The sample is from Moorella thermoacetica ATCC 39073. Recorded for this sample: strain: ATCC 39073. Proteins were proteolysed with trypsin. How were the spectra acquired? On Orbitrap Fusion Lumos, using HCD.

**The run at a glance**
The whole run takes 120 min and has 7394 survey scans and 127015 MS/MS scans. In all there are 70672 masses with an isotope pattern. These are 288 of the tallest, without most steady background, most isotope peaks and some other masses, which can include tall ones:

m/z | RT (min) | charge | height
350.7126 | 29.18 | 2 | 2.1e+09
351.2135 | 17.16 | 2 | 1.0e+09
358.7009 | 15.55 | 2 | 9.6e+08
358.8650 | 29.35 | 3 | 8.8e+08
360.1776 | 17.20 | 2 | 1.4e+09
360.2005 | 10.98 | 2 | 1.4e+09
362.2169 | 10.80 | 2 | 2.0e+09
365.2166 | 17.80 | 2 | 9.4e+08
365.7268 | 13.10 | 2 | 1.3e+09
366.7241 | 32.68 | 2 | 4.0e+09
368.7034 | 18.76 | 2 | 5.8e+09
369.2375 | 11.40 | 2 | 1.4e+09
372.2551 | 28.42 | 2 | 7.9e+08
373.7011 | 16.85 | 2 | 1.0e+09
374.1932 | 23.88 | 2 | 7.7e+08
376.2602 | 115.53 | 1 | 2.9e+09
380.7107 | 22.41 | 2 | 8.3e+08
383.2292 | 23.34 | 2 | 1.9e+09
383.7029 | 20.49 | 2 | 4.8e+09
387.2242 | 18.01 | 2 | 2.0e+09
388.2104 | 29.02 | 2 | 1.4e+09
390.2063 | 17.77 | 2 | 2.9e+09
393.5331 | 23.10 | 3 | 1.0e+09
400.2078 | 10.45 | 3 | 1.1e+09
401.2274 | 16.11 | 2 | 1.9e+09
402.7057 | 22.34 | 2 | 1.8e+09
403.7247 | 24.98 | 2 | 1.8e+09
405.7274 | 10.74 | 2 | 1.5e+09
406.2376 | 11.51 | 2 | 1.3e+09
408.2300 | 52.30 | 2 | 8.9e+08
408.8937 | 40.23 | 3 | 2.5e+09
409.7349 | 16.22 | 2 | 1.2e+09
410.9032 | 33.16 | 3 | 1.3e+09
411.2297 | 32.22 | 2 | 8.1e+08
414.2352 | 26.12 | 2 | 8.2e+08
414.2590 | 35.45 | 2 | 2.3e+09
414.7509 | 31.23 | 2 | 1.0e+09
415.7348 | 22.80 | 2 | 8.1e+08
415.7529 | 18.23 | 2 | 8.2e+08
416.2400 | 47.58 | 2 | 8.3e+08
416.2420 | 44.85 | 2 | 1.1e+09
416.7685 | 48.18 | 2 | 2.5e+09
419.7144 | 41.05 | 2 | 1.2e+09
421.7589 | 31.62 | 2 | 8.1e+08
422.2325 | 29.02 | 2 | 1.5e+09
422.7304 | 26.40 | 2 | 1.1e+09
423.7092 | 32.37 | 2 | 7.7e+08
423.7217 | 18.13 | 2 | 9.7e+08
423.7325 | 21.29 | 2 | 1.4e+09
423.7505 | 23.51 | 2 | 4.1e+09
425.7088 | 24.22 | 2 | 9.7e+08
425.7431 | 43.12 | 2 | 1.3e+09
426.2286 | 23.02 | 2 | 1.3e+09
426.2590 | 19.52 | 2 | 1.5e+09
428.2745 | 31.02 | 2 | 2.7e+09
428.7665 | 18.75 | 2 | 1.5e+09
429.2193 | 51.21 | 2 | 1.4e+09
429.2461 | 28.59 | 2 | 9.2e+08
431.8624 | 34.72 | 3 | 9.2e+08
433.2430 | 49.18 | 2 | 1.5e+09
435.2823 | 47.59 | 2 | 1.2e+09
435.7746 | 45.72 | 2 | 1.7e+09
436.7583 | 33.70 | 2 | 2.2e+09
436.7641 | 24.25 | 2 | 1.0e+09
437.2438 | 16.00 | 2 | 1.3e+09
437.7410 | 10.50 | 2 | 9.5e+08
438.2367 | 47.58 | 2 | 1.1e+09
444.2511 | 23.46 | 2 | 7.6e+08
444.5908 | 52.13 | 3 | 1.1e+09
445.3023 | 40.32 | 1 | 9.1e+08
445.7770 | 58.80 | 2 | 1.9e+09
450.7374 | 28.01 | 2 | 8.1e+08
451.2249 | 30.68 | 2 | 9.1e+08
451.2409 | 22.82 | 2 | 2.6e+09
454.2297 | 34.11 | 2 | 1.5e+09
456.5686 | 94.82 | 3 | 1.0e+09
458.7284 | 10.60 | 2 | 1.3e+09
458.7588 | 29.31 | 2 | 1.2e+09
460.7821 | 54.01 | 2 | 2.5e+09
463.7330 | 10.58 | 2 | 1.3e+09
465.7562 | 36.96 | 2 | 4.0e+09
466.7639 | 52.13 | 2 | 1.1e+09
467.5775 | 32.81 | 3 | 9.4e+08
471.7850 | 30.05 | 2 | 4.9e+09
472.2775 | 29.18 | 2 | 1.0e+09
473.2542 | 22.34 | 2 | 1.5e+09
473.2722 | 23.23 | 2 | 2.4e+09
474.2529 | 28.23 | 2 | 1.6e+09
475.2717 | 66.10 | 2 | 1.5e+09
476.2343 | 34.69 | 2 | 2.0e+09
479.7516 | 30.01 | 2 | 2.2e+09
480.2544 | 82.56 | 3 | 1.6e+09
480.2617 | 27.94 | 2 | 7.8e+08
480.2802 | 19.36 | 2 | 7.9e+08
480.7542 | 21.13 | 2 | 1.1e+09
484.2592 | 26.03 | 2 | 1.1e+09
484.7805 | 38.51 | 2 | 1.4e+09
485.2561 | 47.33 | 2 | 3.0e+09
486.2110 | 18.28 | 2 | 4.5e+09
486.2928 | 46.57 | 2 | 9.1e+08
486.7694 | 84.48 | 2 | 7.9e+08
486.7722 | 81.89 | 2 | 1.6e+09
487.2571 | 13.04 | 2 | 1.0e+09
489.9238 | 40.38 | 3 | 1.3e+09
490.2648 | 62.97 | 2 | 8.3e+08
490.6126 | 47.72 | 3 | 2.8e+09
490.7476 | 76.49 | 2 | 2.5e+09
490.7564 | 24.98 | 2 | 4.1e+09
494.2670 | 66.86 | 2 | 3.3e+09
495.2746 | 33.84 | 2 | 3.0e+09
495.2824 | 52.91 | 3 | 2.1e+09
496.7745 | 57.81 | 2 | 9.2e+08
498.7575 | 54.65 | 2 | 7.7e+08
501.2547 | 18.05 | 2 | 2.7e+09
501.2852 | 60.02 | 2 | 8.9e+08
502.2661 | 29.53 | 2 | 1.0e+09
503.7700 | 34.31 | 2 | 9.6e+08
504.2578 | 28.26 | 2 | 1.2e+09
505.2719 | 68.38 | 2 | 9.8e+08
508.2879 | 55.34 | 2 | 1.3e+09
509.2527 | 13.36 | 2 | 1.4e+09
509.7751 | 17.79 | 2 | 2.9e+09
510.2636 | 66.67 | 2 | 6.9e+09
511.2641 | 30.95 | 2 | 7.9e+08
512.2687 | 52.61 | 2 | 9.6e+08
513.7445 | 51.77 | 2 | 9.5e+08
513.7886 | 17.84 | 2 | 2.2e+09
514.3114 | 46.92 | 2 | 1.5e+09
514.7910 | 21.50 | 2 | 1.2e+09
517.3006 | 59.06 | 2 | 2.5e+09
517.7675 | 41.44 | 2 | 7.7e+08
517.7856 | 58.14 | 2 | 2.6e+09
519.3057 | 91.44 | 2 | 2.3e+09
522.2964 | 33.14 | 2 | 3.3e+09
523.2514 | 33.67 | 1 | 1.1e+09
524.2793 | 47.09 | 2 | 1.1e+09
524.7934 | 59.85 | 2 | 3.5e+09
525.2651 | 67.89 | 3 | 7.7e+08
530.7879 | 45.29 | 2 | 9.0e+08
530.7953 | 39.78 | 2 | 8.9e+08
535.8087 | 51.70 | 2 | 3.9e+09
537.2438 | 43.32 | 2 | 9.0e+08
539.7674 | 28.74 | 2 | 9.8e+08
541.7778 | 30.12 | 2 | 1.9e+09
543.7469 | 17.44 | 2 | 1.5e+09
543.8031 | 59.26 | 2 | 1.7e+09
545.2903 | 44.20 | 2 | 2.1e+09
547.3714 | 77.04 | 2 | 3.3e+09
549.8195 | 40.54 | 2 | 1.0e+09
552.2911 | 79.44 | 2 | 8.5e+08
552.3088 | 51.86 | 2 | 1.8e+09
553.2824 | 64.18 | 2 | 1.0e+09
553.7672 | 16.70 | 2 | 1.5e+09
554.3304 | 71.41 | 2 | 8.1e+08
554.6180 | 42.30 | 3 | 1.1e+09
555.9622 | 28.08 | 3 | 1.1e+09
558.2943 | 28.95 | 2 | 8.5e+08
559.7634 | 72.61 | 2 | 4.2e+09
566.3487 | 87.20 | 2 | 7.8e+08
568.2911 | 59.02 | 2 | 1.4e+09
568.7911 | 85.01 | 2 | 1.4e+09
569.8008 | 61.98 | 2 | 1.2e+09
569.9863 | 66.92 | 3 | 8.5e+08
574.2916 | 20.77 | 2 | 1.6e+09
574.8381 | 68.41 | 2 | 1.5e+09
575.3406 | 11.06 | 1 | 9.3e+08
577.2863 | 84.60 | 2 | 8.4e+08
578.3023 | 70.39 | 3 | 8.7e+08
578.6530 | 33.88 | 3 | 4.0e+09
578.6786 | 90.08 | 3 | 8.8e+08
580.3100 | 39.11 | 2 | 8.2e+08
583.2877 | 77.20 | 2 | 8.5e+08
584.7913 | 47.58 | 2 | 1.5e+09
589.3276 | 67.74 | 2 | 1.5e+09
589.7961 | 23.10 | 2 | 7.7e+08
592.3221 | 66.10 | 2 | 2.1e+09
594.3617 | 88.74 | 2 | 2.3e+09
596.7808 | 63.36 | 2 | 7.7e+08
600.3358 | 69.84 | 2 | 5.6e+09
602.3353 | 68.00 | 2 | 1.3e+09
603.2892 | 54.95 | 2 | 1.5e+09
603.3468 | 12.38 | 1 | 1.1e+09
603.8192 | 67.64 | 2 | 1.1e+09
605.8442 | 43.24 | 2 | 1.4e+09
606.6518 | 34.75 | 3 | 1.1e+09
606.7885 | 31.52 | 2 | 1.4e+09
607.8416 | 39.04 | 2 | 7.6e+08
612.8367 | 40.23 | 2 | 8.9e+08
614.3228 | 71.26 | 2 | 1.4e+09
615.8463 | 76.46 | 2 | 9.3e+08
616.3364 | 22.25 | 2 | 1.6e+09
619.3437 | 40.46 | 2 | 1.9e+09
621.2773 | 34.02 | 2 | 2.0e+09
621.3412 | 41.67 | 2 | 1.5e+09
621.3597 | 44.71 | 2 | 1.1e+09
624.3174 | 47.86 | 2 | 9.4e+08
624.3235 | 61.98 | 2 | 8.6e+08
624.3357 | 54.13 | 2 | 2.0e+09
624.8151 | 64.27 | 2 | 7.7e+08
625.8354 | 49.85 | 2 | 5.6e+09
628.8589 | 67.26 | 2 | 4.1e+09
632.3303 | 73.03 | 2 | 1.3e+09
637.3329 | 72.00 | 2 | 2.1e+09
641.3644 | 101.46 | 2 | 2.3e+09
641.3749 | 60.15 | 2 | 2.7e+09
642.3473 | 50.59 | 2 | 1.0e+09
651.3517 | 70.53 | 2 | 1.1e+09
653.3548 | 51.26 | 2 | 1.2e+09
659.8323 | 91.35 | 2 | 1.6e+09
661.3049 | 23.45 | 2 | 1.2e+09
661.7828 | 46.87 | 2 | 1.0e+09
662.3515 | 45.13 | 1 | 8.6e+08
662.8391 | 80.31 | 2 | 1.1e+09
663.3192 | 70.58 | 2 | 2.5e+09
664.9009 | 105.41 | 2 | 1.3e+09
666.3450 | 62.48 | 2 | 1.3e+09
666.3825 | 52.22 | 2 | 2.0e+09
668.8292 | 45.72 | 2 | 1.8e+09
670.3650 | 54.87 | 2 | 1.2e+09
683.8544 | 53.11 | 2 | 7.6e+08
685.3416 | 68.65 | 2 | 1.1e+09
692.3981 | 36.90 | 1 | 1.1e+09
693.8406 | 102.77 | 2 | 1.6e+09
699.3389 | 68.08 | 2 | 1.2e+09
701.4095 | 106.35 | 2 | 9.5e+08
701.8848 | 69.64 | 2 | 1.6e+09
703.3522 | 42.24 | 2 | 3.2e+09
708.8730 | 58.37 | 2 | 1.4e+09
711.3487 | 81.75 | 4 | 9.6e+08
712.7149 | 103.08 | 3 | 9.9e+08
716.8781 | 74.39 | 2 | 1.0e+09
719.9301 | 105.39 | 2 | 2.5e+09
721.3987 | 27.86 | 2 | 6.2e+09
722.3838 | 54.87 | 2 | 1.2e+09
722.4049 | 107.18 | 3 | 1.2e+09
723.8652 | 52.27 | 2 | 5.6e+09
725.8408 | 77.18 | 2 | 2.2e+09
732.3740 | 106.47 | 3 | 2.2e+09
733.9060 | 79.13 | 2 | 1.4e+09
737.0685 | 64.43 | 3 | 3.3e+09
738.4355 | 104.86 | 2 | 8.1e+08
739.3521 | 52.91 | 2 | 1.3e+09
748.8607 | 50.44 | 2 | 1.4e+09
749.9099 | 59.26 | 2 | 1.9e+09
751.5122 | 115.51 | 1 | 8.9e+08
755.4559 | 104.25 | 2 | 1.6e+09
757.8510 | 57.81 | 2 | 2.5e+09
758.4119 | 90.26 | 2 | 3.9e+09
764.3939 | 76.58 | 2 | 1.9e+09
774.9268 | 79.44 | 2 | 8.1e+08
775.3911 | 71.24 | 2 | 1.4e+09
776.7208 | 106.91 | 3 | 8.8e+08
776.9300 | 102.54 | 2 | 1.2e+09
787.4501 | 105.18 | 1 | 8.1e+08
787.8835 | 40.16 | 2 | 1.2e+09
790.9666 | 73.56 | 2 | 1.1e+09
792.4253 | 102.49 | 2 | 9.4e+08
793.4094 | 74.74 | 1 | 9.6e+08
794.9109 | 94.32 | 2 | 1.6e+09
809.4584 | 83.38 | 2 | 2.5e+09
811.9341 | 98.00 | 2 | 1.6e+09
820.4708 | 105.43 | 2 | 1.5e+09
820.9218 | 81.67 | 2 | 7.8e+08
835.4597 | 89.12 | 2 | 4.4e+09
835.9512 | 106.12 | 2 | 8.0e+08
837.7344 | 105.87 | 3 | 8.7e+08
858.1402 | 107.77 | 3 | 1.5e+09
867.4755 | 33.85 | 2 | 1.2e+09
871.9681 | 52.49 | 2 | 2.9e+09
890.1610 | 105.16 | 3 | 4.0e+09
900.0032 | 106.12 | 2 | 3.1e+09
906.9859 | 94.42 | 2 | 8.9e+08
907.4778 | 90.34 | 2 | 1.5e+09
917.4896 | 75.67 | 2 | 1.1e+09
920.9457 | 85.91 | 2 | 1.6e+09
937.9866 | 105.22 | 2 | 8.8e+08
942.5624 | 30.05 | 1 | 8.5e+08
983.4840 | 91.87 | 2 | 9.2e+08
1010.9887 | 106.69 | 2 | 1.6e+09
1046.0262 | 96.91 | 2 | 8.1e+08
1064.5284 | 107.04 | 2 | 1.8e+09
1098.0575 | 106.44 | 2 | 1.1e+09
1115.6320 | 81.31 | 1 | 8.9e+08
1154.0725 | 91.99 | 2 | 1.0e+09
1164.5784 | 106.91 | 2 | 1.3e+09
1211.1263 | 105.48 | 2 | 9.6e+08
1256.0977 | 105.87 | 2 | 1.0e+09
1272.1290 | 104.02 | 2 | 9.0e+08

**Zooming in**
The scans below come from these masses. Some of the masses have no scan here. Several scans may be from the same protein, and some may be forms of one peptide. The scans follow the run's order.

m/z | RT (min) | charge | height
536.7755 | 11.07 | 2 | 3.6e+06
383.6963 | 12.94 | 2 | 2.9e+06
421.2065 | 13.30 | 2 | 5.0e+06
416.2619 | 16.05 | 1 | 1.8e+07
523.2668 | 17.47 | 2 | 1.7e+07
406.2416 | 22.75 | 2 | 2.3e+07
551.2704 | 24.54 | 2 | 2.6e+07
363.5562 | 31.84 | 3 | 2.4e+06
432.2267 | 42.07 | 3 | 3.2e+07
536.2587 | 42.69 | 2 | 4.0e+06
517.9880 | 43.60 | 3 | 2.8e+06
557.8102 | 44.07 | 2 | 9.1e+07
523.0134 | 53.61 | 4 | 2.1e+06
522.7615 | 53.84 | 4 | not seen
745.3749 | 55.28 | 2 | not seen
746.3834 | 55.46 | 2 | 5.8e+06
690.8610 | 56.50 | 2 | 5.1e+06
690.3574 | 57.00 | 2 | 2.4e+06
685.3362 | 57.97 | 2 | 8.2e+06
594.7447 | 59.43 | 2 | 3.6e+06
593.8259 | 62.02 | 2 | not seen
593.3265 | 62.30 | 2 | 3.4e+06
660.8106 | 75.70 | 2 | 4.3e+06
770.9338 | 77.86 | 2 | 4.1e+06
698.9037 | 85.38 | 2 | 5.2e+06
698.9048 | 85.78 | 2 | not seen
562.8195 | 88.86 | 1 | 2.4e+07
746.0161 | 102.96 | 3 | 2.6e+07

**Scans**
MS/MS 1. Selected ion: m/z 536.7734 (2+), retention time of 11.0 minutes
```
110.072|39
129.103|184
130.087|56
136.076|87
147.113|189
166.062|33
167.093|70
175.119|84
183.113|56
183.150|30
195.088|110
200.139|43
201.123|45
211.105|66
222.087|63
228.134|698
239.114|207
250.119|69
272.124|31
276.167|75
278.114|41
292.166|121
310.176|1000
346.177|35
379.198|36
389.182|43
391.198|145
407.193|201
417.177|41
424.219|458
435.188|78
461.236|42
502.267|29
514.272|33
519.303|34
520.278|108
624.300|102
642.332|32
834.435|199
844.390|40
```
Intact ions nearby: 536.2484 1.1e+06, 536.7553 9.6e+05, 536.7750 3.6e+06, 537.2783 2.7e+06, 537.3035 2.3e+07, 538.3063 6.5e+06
First choice: THPIYGQEK (80%)
Fragment matches:
147.113  y1+
461.236  y4+
624.300  y5+
834.435  y7+
239.114  b2+
129.103  y1-H2O+
130.087  y1-NH3+
110.072  Imm-H
136.076  Imm-Y

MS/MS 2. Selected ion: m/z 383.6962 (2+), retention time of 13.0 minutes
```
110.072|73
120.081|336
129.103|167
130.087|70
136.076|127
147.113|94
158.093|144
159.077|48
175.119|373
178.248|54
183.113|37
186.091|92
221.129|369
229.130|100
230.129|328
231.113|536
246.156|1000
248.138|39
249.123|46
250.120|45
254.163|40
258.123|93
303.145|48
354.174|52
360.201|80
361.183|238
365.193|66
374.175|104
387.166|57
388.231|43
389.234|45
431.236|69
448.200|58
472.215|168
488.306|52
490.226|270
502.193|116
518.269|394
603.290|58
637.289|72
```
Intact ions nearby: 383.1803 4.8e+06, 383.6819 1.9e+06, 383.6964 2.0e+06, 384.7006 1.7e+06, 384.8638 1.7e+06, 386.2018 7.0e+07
First choice: TFSAGAGR (99%)
Fragment matches:
175.119  y1+
360.201  y4+
431.236  y5+
518.269  y6+
249.123  b2+
158.093  y1-NH3+
231.113  b2-H2O+
221.129  a2+
120.081  Imm-F

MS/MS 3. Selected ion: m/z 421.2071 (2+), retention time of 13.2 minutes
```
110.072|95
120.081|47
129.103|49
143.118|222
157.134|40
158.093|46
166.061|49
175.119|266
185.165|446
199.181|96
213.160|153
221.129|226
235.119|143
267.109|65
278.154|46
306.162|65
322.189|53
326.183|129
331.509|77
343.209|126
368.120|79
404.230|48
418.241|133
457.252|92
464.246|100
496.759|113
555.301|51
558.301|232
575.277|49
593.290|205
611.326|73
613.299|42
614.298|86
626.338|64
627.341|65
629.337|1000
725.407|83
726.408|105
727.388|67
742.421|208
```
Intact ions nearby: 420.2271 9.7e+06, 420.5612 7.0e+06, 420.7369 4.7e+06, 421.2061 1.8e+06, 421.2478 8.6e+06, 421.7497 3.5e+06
First choice: TFETSTR (98%)
Fragment matches:
175.119  y1+
464.246  y4+
593.290  y5+
158.093  y1-NH3+
575.277  y5-H2O+
221.129  a2+
120.081  Imm-F
Probable co-eluting peptide: VLATNPAR/2 at m/z 421.25, with b2+ 213.160, y3+ 343.209, y4+ 457.252, y5+ 558.301, y6+ 629.337, y7+ 742.421

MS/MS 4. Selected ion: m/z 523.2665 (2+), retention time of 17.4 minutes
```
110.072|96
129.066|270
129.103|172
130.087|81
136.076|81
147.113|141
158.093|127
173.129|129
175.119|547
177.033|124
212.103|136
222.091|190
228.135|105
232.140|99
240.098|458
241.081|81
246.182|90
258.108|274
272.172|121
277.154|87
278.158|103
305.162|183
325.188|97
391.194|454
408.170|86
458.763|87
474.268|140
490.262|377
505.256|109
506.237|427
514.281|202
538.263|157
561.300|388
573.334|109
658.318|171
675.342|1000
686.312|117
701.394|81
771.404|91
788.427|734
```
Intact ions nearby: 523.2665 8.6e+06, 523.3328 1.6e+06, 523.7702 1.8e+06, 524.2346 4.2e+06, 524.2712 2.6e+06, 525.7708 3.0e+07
First choice: EQINAVSER (99%)
Fragment matches:
175.119  y1+
391.194  y3+
490.262  y4+
561.300  y5+
675.342  y6+
788.427  y7+
258.108  b2+
158.093  y1-NH3+
658.318  y6-NH3+
771.404  y7-NH3+
240.098  b2-H2O+
241.081  b2-NH3+
538.263  b5-H2O+
228.135  int(IN)

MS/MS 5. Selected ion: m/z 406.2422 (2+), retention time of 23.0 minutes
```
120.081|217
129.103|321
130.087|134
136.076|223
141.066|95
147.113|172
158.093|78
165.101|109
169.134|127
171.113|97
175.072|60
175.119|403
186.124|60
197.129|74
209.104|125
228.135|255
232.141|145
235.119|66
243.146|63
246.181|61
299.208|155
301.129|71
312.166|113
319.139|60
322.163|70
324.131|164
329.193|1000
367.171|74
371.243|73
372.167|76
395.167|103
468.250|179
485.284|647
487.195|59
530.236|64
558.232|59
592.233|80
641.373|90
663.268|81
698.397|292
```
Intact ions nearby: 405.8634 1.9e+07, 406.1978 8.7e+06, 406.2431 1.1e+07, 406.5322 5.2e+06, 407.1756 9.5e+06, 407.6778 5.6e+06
First choice: IGGVPVGGR (99%)
Fragment matches:
175.119  y1+
232.141  y2+
485.284  y5+
243.146  y5++
641.373  y7+
698.397  y8+
171.113  b2+
228.135  b3+
158.093  y1-NH3+

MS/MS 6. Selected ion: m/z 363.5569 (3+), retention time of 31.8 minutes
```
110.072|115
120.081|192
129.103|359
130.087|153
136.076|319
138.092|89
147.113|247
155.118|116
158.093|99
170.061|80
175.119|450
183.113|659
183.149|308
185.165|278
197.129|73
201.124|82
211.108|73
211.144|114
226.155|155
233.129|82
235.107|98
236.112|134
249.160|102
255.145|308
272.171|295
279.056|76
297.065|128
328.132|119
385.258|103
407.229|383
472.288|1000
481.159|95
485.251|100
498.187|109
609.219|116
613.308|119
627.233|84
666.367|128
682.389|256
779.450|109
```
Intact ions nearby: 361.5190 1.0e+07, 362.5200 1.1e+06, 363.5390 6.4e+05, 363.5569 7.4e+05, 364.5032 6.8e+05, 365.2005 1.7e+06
First choice: IVPIMKPYK (85%)
Fragment matches:
147.113  y1+
407.229  y3+
666.367  y5+
779.450  y6+
129.103  y1-H2O+
130.087  y1-NH3+
185.165  a2+
136.076  Imm-Y

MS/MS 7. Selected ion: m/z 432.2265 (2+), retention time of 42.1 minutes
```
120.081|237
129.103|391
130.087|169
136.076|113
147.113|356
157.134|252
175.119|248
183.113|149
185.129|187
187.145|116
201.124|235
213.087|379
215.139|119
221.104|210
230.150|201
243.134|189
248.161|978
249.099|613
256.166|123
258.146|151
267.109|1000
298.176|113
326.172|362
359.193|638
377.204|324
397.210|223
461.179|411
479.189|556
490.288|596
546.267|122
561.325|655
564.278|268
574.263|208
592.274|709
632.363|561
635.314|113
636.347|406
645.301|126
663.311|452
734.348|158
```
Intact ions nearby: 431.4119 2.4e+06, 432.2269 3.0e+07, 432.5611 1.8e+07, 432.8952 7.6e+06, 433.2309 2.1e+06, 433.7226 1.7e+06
First choice: SIPEGMTK picked at isotope +1 (20%) or KTDC(cam)LAR (15%)
Fragment matches (top candidate):
147.113  y1+
248.161  y2+
201.124  b2+
298.176  b3+
129.103  y1-H2O+
130.087  y1-NH3+
230.150  y2-H2O+
645.301  y6-NH3+
183.113  b2-H2O+
Probable co-eluting peptide: EHPDLAAALETK/3 at m/z 432.23, with b2+ 267.109, y3+ 377.204, b4+ 479.189, y4+ 490.288, y5+ 561.325, b5+ 592.274, y6+ 632.363, b6+ 663.311, b7+ 734.348

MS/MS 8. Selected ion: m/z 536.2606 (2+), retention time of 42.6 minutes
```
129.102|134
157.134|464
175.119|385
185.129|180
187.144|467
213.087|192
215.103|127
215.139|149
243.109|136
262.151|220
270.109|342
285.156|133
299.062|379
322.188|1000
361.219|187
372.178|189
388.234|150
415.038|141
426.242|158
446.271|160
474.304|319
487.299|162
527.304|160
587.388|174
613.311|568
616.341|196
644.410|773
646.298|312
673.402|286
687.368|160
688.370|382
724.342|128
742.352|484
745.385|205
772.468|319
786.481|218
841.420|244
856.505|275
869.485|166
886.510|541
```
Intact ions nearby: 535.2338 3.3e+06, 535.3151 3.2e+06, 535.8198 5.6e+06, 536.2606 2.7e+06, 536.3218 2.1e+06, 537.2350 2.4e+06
First choice: ETVEGAFYR (99%)
Fragment matches:
175.119  y1+
613.311  y5+
742.352  y6+
841.420  y7+
724.342  y6-H2O+
213.087  b2-H2O+
Probable co-eluting peptide: ALNQGLLVSR/2 at m/z 535.82, with b2+ 185.129, y2+ 262.151, y3+ 361.219, y4+ 474.304, y5+ 587.388, y6+ 644.410, y7+ 772.468, y8+ 886.510

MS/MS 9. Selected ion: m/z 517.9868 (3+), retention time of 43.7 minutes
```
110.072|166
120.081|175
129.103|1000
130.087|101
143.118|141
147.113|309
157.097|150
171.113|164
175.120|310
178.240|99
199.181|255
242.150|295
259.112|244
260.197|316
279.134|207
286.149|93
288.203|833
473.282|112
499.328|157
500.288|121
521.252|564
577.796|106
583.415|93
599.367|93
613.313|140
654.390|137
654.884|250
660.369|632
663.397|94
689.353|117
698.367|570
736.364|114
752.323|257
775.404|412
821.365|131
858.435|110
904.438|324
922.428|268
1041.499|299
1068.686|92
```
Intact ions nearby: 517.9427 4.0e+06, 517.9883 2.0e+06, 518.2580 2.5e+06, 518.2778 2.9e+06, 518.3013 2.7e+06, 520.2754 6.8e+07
First choice: LLQEAGATGKPILLK (99%)
Fragment matches:
147.113  y1+
260.197  y2+
583.415  y5+
499.328  y10++
1068.686  y11+
599.367  y12++
663.397  y13++
129.103  y1-H2O+
130.087  y1-NH3+
654.390  y13-H2O++
654.884  y13-NH3++
199.181  a2+

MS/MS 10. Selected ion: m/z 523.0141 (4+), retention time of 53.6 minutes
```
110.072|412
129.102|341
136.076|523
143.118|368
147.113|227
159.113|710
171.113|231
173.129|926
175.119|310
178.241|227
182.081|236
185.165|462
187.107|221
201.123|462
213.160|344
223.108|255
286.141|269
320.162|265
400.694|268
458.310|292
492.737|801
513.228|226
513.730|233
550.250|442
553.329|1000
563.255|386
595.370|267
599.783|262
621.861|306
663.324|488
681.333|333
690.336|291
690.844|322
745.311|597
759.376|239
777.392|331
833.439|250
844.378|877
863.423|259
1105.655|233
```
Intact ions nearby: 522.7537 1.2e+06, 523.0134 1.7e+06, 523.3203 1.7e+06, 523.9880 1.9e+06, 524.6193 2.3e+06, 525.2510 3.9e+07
First choice: ENSHLPVIVDPSHGTGSWR picked at isotope +1 (90%)
Fragment matches:
175.119  y1+
663.324  y6+
400.694  y7++
492.737  y9++
550.250  y10++
599.783  y11++
777.392  b7+
563.255  b5-H2O+
759.376  b7-H2O+
110.072  Imm-H

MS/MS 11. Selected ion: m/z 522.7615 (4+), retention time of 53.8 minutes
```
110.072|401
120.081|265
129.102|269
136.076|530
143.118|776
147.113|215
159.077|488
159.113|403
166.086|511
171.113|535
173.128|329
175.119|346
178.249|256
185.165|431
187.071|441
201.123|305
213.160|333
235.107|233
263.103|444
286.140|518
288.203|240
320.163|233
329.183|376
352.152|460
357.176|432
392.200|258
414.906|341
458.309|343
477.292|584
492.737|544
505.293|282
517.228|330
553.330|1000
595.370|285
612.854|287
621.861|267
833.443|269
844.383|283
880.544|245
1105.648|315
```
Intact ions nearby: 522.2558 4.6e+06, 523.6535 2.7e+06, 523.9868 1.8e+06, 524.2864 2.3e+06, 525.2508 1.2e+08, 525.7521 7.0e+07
First choice: ENSHLPVIVDPSHGTGSWR (60%)
Fragment matches:
175.119  y1+
492.737  y9++
110.072  Imm-H

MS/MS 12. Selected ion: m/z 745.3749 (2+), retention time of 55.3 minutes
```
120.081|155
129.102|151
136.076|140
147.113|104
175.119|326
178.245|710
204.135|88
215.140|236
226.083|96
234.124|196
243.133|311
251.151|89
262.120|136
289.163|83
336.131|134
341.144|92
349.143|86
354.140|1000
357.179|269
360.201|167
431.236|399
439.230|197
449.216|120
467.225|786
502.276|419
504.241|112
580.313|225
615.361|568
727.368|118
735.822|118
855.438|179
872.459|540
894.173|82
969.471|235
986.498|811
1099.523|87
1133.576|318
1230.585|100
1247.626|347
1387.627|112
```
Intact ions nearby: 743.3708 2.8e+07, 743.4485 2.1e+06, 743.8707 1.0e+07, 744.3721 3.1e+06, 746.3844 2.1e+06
First choice: LENFNQELAAANR (99%)
Fragment matches:
175.119  y1+
289.163  y2+
360.201  y3+
431.236  y4+
502.276  y5+
615.361  y6+
872.459  y8+
986.498  y9+
1133.576  y10+
1247.626  y11+
243.133  b2+
357.179  b3+
504.241  b4+
727.368  y7-NH3+
855.438  y8-NH3+
969.471  y9-NH3+
1230.585  y11-NH3+
215.140  a2+
234.124  int(NF-CO)
262.120  int(NF)
120.081  Imm-F

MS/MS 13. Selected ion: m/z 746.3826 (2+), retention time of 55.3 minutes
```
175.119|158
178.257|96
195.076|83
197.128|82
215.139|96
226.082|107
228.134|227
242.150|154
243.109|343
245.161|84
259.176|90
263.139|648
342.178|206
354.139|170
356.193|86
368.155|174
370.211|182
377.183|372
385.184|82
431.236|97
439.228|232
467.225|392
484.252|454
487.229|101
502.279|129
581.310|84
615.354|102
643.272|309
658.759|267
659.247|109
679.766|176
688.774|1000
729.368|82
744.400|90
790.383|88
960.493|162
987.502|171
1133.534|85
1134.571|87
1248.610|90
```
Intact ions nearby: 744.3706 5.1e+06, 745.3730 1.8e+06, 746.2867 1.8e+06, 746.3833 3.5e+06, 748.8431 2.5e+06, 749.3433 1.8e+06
First choice: LENFN(deam)QELAAANR picked at isotope +1 (60%) or LENFNQ(deam)ELAAANR picked at isotope +1 (15%)
Fragment matches (top candidate):
175.119  y1+
431.236  y4+
502.279  y5+
615.354  y6+
744.400  y7+
987.502  y9+
1134.571  y10+
1248.610  y11+
487.229  b4-NH3+
215.139  a2+

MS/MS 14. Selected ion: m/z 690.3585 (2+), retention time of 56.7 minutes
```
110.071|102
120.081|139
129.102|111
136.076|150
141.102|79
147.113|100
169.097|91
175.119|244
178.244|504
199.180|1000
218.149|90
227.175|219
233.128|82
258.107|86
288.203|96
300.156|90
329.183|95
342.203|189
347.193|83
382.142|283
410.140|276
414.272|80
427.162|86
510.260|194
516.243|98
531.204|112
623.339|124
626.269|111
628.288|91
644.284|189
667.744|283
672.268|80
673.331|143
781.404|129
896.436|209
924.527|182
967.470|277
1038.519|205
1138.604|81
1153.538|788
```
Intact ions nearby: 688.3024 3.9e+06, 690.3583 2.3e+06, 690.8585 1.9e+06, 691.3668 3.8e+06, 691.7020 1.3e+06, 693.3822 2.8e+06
First choice: LIDAADSALYEAK (99%)
Fragment matches:
147.113  y1+
218.149  y2+
347.193  y3+
510.260  y4+
623.339  y5+
781.404  y7+
896.436  y8+
967.470  y9+
1038.519  y10+
1153.538  y11+
227.175  b2+
342.203  b3+
129.102  y1-H2O+
329.183  y3-H2O+
199.180  a2+
258.107  int(DAA)
300.156  int(IDA)
136.076  Imm-Y

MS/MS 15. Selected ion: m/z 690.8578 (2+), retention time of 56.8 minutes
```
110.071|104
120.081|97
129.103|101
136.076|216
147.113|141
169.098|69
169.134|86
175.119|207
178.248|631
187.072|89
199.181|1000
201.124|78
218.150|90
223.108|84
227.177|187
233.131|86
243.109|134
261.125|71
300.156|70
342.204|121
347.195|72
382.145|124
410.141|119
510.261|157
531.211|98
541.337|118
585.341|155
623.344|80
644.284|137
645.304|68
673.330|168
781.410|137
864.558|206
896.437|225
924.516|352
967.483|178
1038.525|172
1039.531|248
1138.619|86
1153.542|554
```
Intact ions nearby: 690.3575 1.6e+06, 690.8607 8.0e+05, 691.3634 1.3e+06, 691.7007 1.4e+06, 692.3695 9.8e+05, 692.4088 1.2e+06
First choice: LIDAADSALYEAK picked at isotope +1 (99%)
Fragment matches:
147.113  y1+
218.150  y2+
347.195  y3+
510.261  y4+
623.344  y5+
781.410  y7+
896.437  y8+
967.483  y9+
1038.525  y10+
1153.542  y11+
227.177  b2+
342.204  b3+
129.103  y1-H2O+
201.124  y2-NH3+
199.181  a2+
187.072  int(DA)
300.156  int(IDA)
136.076  Imm-Y
1039.531  y10+ 13C

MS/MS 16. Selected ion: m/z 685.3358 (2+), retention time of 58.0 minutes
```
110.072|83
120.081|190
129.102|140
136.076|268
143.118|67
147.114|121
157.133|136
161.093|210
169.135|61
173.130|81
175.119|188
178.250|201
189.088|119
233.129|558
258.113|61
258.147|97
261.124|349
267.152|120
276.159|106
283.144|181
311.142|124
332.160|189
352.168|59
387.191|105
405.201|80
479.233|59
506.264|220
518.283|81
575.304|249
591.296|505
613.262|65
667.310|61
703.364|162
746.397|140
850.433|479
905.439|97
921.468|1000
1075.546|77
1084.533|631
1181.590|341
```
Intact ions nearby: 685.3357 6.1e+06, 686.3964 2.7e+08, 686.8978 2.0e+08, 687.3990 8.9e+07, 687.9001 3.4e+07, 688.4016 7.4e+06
First choice: TSPYAFQGLEEK (99%)
Fragment matches:
147.114  y1+
276.159  y2+
405.201  y3+
518.283  y4+
575.304  y5+
703.364  y6+
850.433  y7+
921.468  y8+
1084.533  y9+
1181.590  y10+
591.296  y10++
189.088  b2+
667.310  b6+
129.102  y1-H2O+
387.191  y3-H2O+
161.093  a2+
258.147  a3+
233.129  int(PY-CO)
261.124  int(PY)
332.160  int(PYA)
479.233  int(PYAF)
120.081  Imm-F
136.076  Imm-Y

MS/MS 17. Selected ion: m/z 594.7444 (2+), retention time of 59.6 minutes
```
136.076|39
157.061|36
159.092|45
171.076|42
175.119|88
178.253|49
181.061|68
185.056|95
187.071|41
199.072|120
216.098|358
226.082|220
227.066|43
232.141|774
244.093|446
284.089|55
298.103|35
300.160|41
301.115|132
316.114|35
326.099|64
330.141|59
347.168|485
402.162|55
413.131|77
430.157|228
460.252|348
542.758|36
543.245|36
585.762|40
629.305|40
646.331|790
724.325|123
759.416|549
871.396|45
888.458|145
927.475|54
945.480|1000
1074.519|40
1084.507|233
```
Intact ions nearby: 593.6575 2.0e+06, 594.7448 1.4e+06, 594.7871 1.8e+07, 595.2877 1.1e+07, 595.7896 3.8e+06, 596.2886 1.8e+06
First choice: DDSFSADEFR (90%)
Fragment matches:
175.119  y1+
724.325  y6+
871.396  y7+
Probable co-eluting peptide: NEGEIWLDGR/2 at m/z 594.79, with y2+ 232.141, b2+ 244.093, b3+ 301.115, y3+ 347.168, b4+ 430.157, y4+ 460.252, b5+ 543.245, y5+ 646.331, y6+ 759.416, y7+ 888.458, y8+ 945.480, y9+ 1074.519

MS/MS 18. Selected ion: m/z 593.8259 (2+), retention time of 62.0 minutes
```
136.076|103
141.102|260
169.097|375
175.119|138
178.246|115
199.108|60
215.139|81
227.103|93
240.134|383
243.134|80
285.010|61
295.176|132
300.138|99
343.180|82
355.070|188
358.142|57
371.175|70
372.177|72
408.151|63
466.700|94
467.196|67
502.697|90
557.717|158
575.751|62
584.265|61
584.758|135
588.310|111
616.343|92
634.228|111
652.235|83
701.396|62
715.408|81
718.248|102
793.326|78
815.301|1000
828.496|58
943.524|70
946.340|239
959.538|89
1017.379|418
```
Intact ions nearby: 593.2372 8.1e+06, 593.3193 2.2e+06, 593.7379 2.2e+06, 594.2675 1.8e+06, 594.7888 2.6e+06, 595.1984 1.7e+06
First choice: IEELLGQDLR picked at isotope +1 (70%)
Fragment matches:
175.119  y1+
588.310  y5+
701.396  y6+
943.524  y8+
243.134  b2+
372.177  b3+
215.139  a2+

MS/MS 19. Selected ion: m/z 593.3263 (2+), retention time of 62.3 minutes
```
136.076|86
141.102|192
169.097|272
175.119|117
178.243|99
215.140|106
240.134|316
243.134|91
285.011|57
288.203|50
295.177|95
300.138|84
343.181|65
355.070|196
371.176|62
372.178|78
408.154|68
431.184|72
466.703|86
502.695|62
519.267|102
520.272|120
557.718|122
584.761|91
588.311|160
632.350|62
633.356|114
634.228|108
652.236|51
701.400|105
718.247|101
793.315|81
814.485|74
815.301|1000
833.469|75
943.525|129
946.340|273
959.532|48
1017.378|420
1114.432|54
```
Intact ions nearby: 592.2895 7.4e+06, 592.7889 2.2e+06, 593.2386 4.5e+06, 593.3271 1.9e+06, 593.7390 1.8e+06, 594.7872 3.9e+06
First choice: IEELLGQDLR (99%)
Fragment matches:
175.119  y1+
288.203  y2+
588.311  y5+
701.400  y6+
814.485  y7+
943.525  y8+
243.134  b2+
372.178  b3+
215.140  a2+

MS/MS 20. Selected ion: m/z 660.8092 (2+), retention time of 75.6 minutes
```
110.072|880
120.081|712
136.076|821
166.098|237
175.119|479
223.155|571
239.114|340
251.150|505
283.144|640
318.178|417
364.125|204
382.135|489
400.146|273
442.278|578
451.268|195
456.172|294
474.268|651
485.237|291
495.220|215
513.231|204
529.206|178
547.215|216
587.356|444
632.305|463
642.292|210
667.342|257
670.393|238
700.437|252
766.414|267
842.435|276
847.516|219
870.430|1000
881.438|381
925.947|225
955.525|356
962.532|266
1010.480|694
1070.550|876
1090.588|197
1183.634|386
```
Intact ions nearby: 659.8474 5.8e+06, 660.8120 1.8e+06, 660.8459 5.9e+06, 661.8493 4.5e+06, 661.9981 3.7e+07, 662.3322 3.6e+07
First choice: FYEDVTDLYR (99%)
Fragment matches:
175.119  y1+
451.268  y3+
667.342  y5+
766.414  y6+
881.438  y7+
1010.480  y8+
283.144  a2+
120.081  Imm-F
136.076  Imm-Y
Probable co-eluting peptide: ETGADFLIGVGGGK/2 at m/z 660.84, with y4+ 318.178, y6+ 474.268, y7+ 587.356, y8+ 700.437, y10+ 962.532, y12+ 1090.588

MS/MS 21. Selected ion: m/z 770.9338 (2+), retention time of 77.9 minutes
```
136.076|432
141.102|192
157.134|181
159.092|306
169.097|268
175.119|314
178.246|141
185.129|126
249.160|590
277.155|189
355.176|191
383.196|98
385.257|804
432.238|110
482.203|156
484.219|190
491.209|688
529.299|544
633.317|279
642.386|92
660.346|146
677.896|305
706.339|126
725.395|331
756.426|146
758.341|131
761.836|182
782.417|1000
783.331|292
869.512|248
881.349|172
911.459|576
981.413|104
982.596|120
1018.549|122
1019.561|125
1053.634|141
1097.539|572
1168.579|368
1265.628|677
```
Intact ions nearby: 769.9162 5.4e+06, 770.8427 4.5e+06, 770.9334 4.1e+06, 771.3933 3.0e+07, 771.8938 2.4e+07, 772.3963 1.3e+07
First choice: ALSSEAIINLPGVEK (45%) or ALSSEALINLPGVEK (45%)
Fragment matches (top candidate):
529.299  y5+
642.386  y6+
756.426  y7+
869.512  y8+
982.596  y9+
1053.634  y10+
185.129  b2+
157.134  a2+
Probable co-eluting peptide: YIPAWEGPQDPLR/2 at m/z 771.39, with y1+ 175.119, b2+ 277.155, y3+ 385.257, y6+ 725.395, y7+ 782.417, y8+ 911.459, y9+ 1097.539, y10+ 1168.579, y11+ 1265.628

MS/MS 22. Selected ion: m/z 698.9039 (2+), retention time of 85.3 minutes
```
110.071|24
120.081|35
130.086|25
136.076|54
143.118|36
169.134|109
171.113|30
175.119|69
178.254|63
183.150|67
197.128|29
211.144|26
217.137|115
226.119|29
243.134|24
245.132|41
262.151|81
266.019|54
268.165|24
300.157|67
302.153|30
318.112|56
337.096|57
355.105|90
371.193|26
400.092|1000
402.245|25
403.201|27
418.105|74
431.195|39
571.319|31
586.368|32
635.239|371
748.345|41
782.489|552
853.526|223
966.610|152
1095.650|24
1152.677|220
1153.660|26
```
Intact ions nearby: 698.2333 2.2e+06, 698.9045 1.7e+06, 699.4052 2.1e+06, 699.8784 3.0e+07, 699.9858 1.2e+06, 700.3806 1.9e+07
First choice: LMGELAPVALAVGR (99%)
Fragment matches:
175.119  y1+
402.245  y4+
586.368  y6+
782.489  y8+
853.526  y9+
966.610  y10+
1095.650  y11+
1152.677  y12+
245.132  b2+
302.153  b3+
431.195  b4+
217.137  a2+
403.201  a4+
268.165  int(APV)
300.157  int(GEL)
318.112  int(MGE)
371.193  int(GELA)

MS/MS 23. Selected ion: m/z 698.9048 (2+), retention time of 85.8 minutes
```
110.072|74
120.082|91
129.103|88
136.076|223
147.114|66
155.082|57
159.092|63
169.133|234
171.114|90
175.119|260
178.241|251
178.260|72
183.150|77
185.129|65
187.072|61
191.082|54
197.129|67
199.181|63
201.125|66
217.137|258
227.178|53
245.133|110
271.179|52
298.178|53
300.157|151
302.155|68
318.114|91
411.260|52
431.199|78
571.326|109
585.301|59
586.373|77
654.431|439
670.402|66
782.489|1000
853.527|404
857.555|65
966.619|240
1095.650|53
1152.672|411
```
Same precursor as scan 22. Shared peaks include scan 22's b4+, y1+, y6+, y8+, y9+, y10+, y11+ and y12+.
First choice: LMGELAPVALAVGR (99%)
Fragment matches:
175.119  y1+
586.373  y6+
782.489  y8+
853.527  y9+
966.619  y10+
1095.650  y11+
1152.672  y12+
245.133  b2+
302.155  b3+
431.199  b4+
217.137  a2+
169.133  int(PV-CO)
171.114  int(VA)
185.129  int(LA)
187.072  int(GE)
197.129  int(PV)
300.157  int(GEL)
318.114  int(MGE)

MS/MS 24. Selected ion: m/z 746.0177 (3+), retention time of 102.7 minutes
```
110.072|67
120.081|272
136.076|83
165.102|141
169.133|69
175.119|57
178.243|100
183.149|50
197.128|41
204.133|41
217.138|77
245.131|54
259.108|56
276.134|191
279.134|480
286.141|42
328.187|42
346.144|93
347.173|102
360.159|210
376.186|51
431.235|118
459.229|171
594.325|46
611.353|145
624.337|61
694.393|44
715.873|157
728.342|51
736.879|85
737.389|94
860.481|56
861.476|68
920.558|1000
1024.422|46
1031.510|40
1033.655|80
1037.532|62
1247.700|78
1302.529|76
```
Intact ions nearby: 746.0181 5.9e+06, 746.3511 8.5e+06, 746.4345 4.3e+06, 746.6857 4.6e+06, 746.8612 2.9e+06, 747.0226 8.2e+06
First choice: unidentified

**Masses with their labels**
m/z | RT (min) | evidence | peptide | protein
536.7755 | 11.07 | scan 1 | THPIYGQEK (uncertain) | 3-deoxy-D-arabinoheptulosonate-7-phosphate synthase (Q2RFU5), if the peptide is right
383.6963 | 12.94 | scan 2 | TFSAGAGR | Transcriptional regulator, CdaR family (Q2RIP6)
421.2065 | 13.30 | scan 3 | TFETSTR | 3-deoxy-D-arabinoheptulosonate-7-phosphate synthase (Q2RFU5)
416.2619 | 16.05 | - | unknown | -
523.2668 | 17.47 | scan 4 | EQINAVSER | 3-deoxy-D-arabinoheptulosonate-7-phosphate synthase (Q2RFU5)
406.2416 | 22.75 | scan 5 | IGGVPVGGR | 3-deoxy-D-arabinoheptulosonate-7-phosphate synthase (Q2RFU5)
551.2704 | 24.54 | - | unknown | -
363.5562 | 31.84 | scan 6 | IVPIMKPYK | 3-deoxy-D-arabinoheptulosonate-7-phosphate synthase (Q2RFU5)
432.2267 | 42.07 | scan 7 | SIPEGMTK picked at isotope +1 (only a guess) | -
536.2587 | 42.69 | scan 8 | ETVEGAFYR | Transcriptional regulator, CdaR family (Q2RIP6)
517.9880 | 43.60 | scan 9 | LLQEAGATGKPILLK | 3-deoxy-D-arabinoheptulosonate-7-phosphate synthase (Q2RFU5)
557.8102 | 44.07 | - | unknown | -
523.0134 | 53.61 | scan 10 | ENSHLPVIVDPSHGTGSWR picked at isotope +1 | 3-deoxy-D-arabinoheptulosonate-7-phosphate synthase (Q2RFU5)
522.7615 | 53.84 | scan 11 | ENSHLPVIVDPSHGTGSWR (uncertain) | 3-deoxy-D-arabinoheptulosonate-7-phosphate synthase (Q2RFU5), if the peptide is right
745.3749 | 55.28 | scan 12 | LENFNQELAAANR | Diguanylate cyclase (GGDEF domain) (Q2RIF8)
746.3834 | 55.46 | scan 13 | LENFN(deam)QELAAANR picked at isotope +1 (uncertain) | Diguanylate cyclase (GGDEF domain) (Q2RIF8), if the peptide is right
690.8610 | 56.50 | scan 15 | LIDAADSALYEAK picked at isotope +1 | Diguanylate cyclase (GGDEF domain) (Q2RIF8)
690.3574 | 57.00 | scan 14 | LIDAADSALYEAK | Diguanylate cyclase (GGDEF domain) (Q2RIF8)
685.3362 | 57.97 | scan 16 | TSPYAFQGLEEK | 3-deoxy-D-arabinoheptulosonate-7-phosphate synthase (Q2RFU5)
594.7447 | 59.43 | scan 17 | DDSFSADEFR | Diguanylate cyclase (GGDEF domain) (Q2RIF8)
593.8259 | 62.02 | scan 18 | IEELLGQDLR picked at isotope +1 (uncertain) | Transcriptional regulator, CdaR family (Q2RIP6), if the peptide is right
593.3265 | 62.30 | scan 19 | IEELLGQDLR | Transcriptional regulator, CdaR family (Q2RIP6)
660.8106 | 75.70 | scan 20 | FYEDVTDLYR | Transcriptional regulator, CdaR family (Q2RIP6)
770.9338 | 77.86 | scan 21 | ALSSEAIINLPGVEK (I or L uncertain) | 3-deoxy-D-arabinoheptulosonate-7-phosphate synthase (Q2RFU5)
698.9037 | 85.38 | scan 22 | LMGELAPVALAVGR | 3-deoxy-D-arabinoheptulosonate-7-phosphate synthase (Q2RFU5)
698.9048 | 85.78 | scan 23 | LMGELAPVALAVGR | 3-deoxy-D-arabinoheptulosonate-7-phosphate synthase (Q2RFU5)
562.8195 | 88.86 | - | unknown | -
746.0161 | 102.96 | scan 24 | unknown | -

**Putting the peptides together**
- Scans 2, 8, 19 and 20: 4 peptides of Transcriptional regulator, CdaR family (Moth_1380, Q2RIP6). These scans cover residues 67-75, 259-276 and 374-383 of its 403 residues. Scan 18 may belong here too.
- Scans 3, 4, 5, 6, 9, 10, 16, 21, 22 and 23: 9 peptides of 3-deoxy-D-arabinoheptulosonate-7-phosphate synthase (Moth_2412, Q2RFU5). These scans cover residues 12-20, 47-70, 85-93, 134-145, 193-207, 241-247, 260-278 and 322-335 of its 354 residues. Scans 1 and 11 may belong here too.
- Scans 12, 14, 15 and 17: 3 peptides of Diguanylate cyclase (GGDEF domain) (Moth_1471, Q2RIF8). These scans cover residues 101-113, 227-236 and 403-415 of its 439 residues. Scan 13 may belong here too.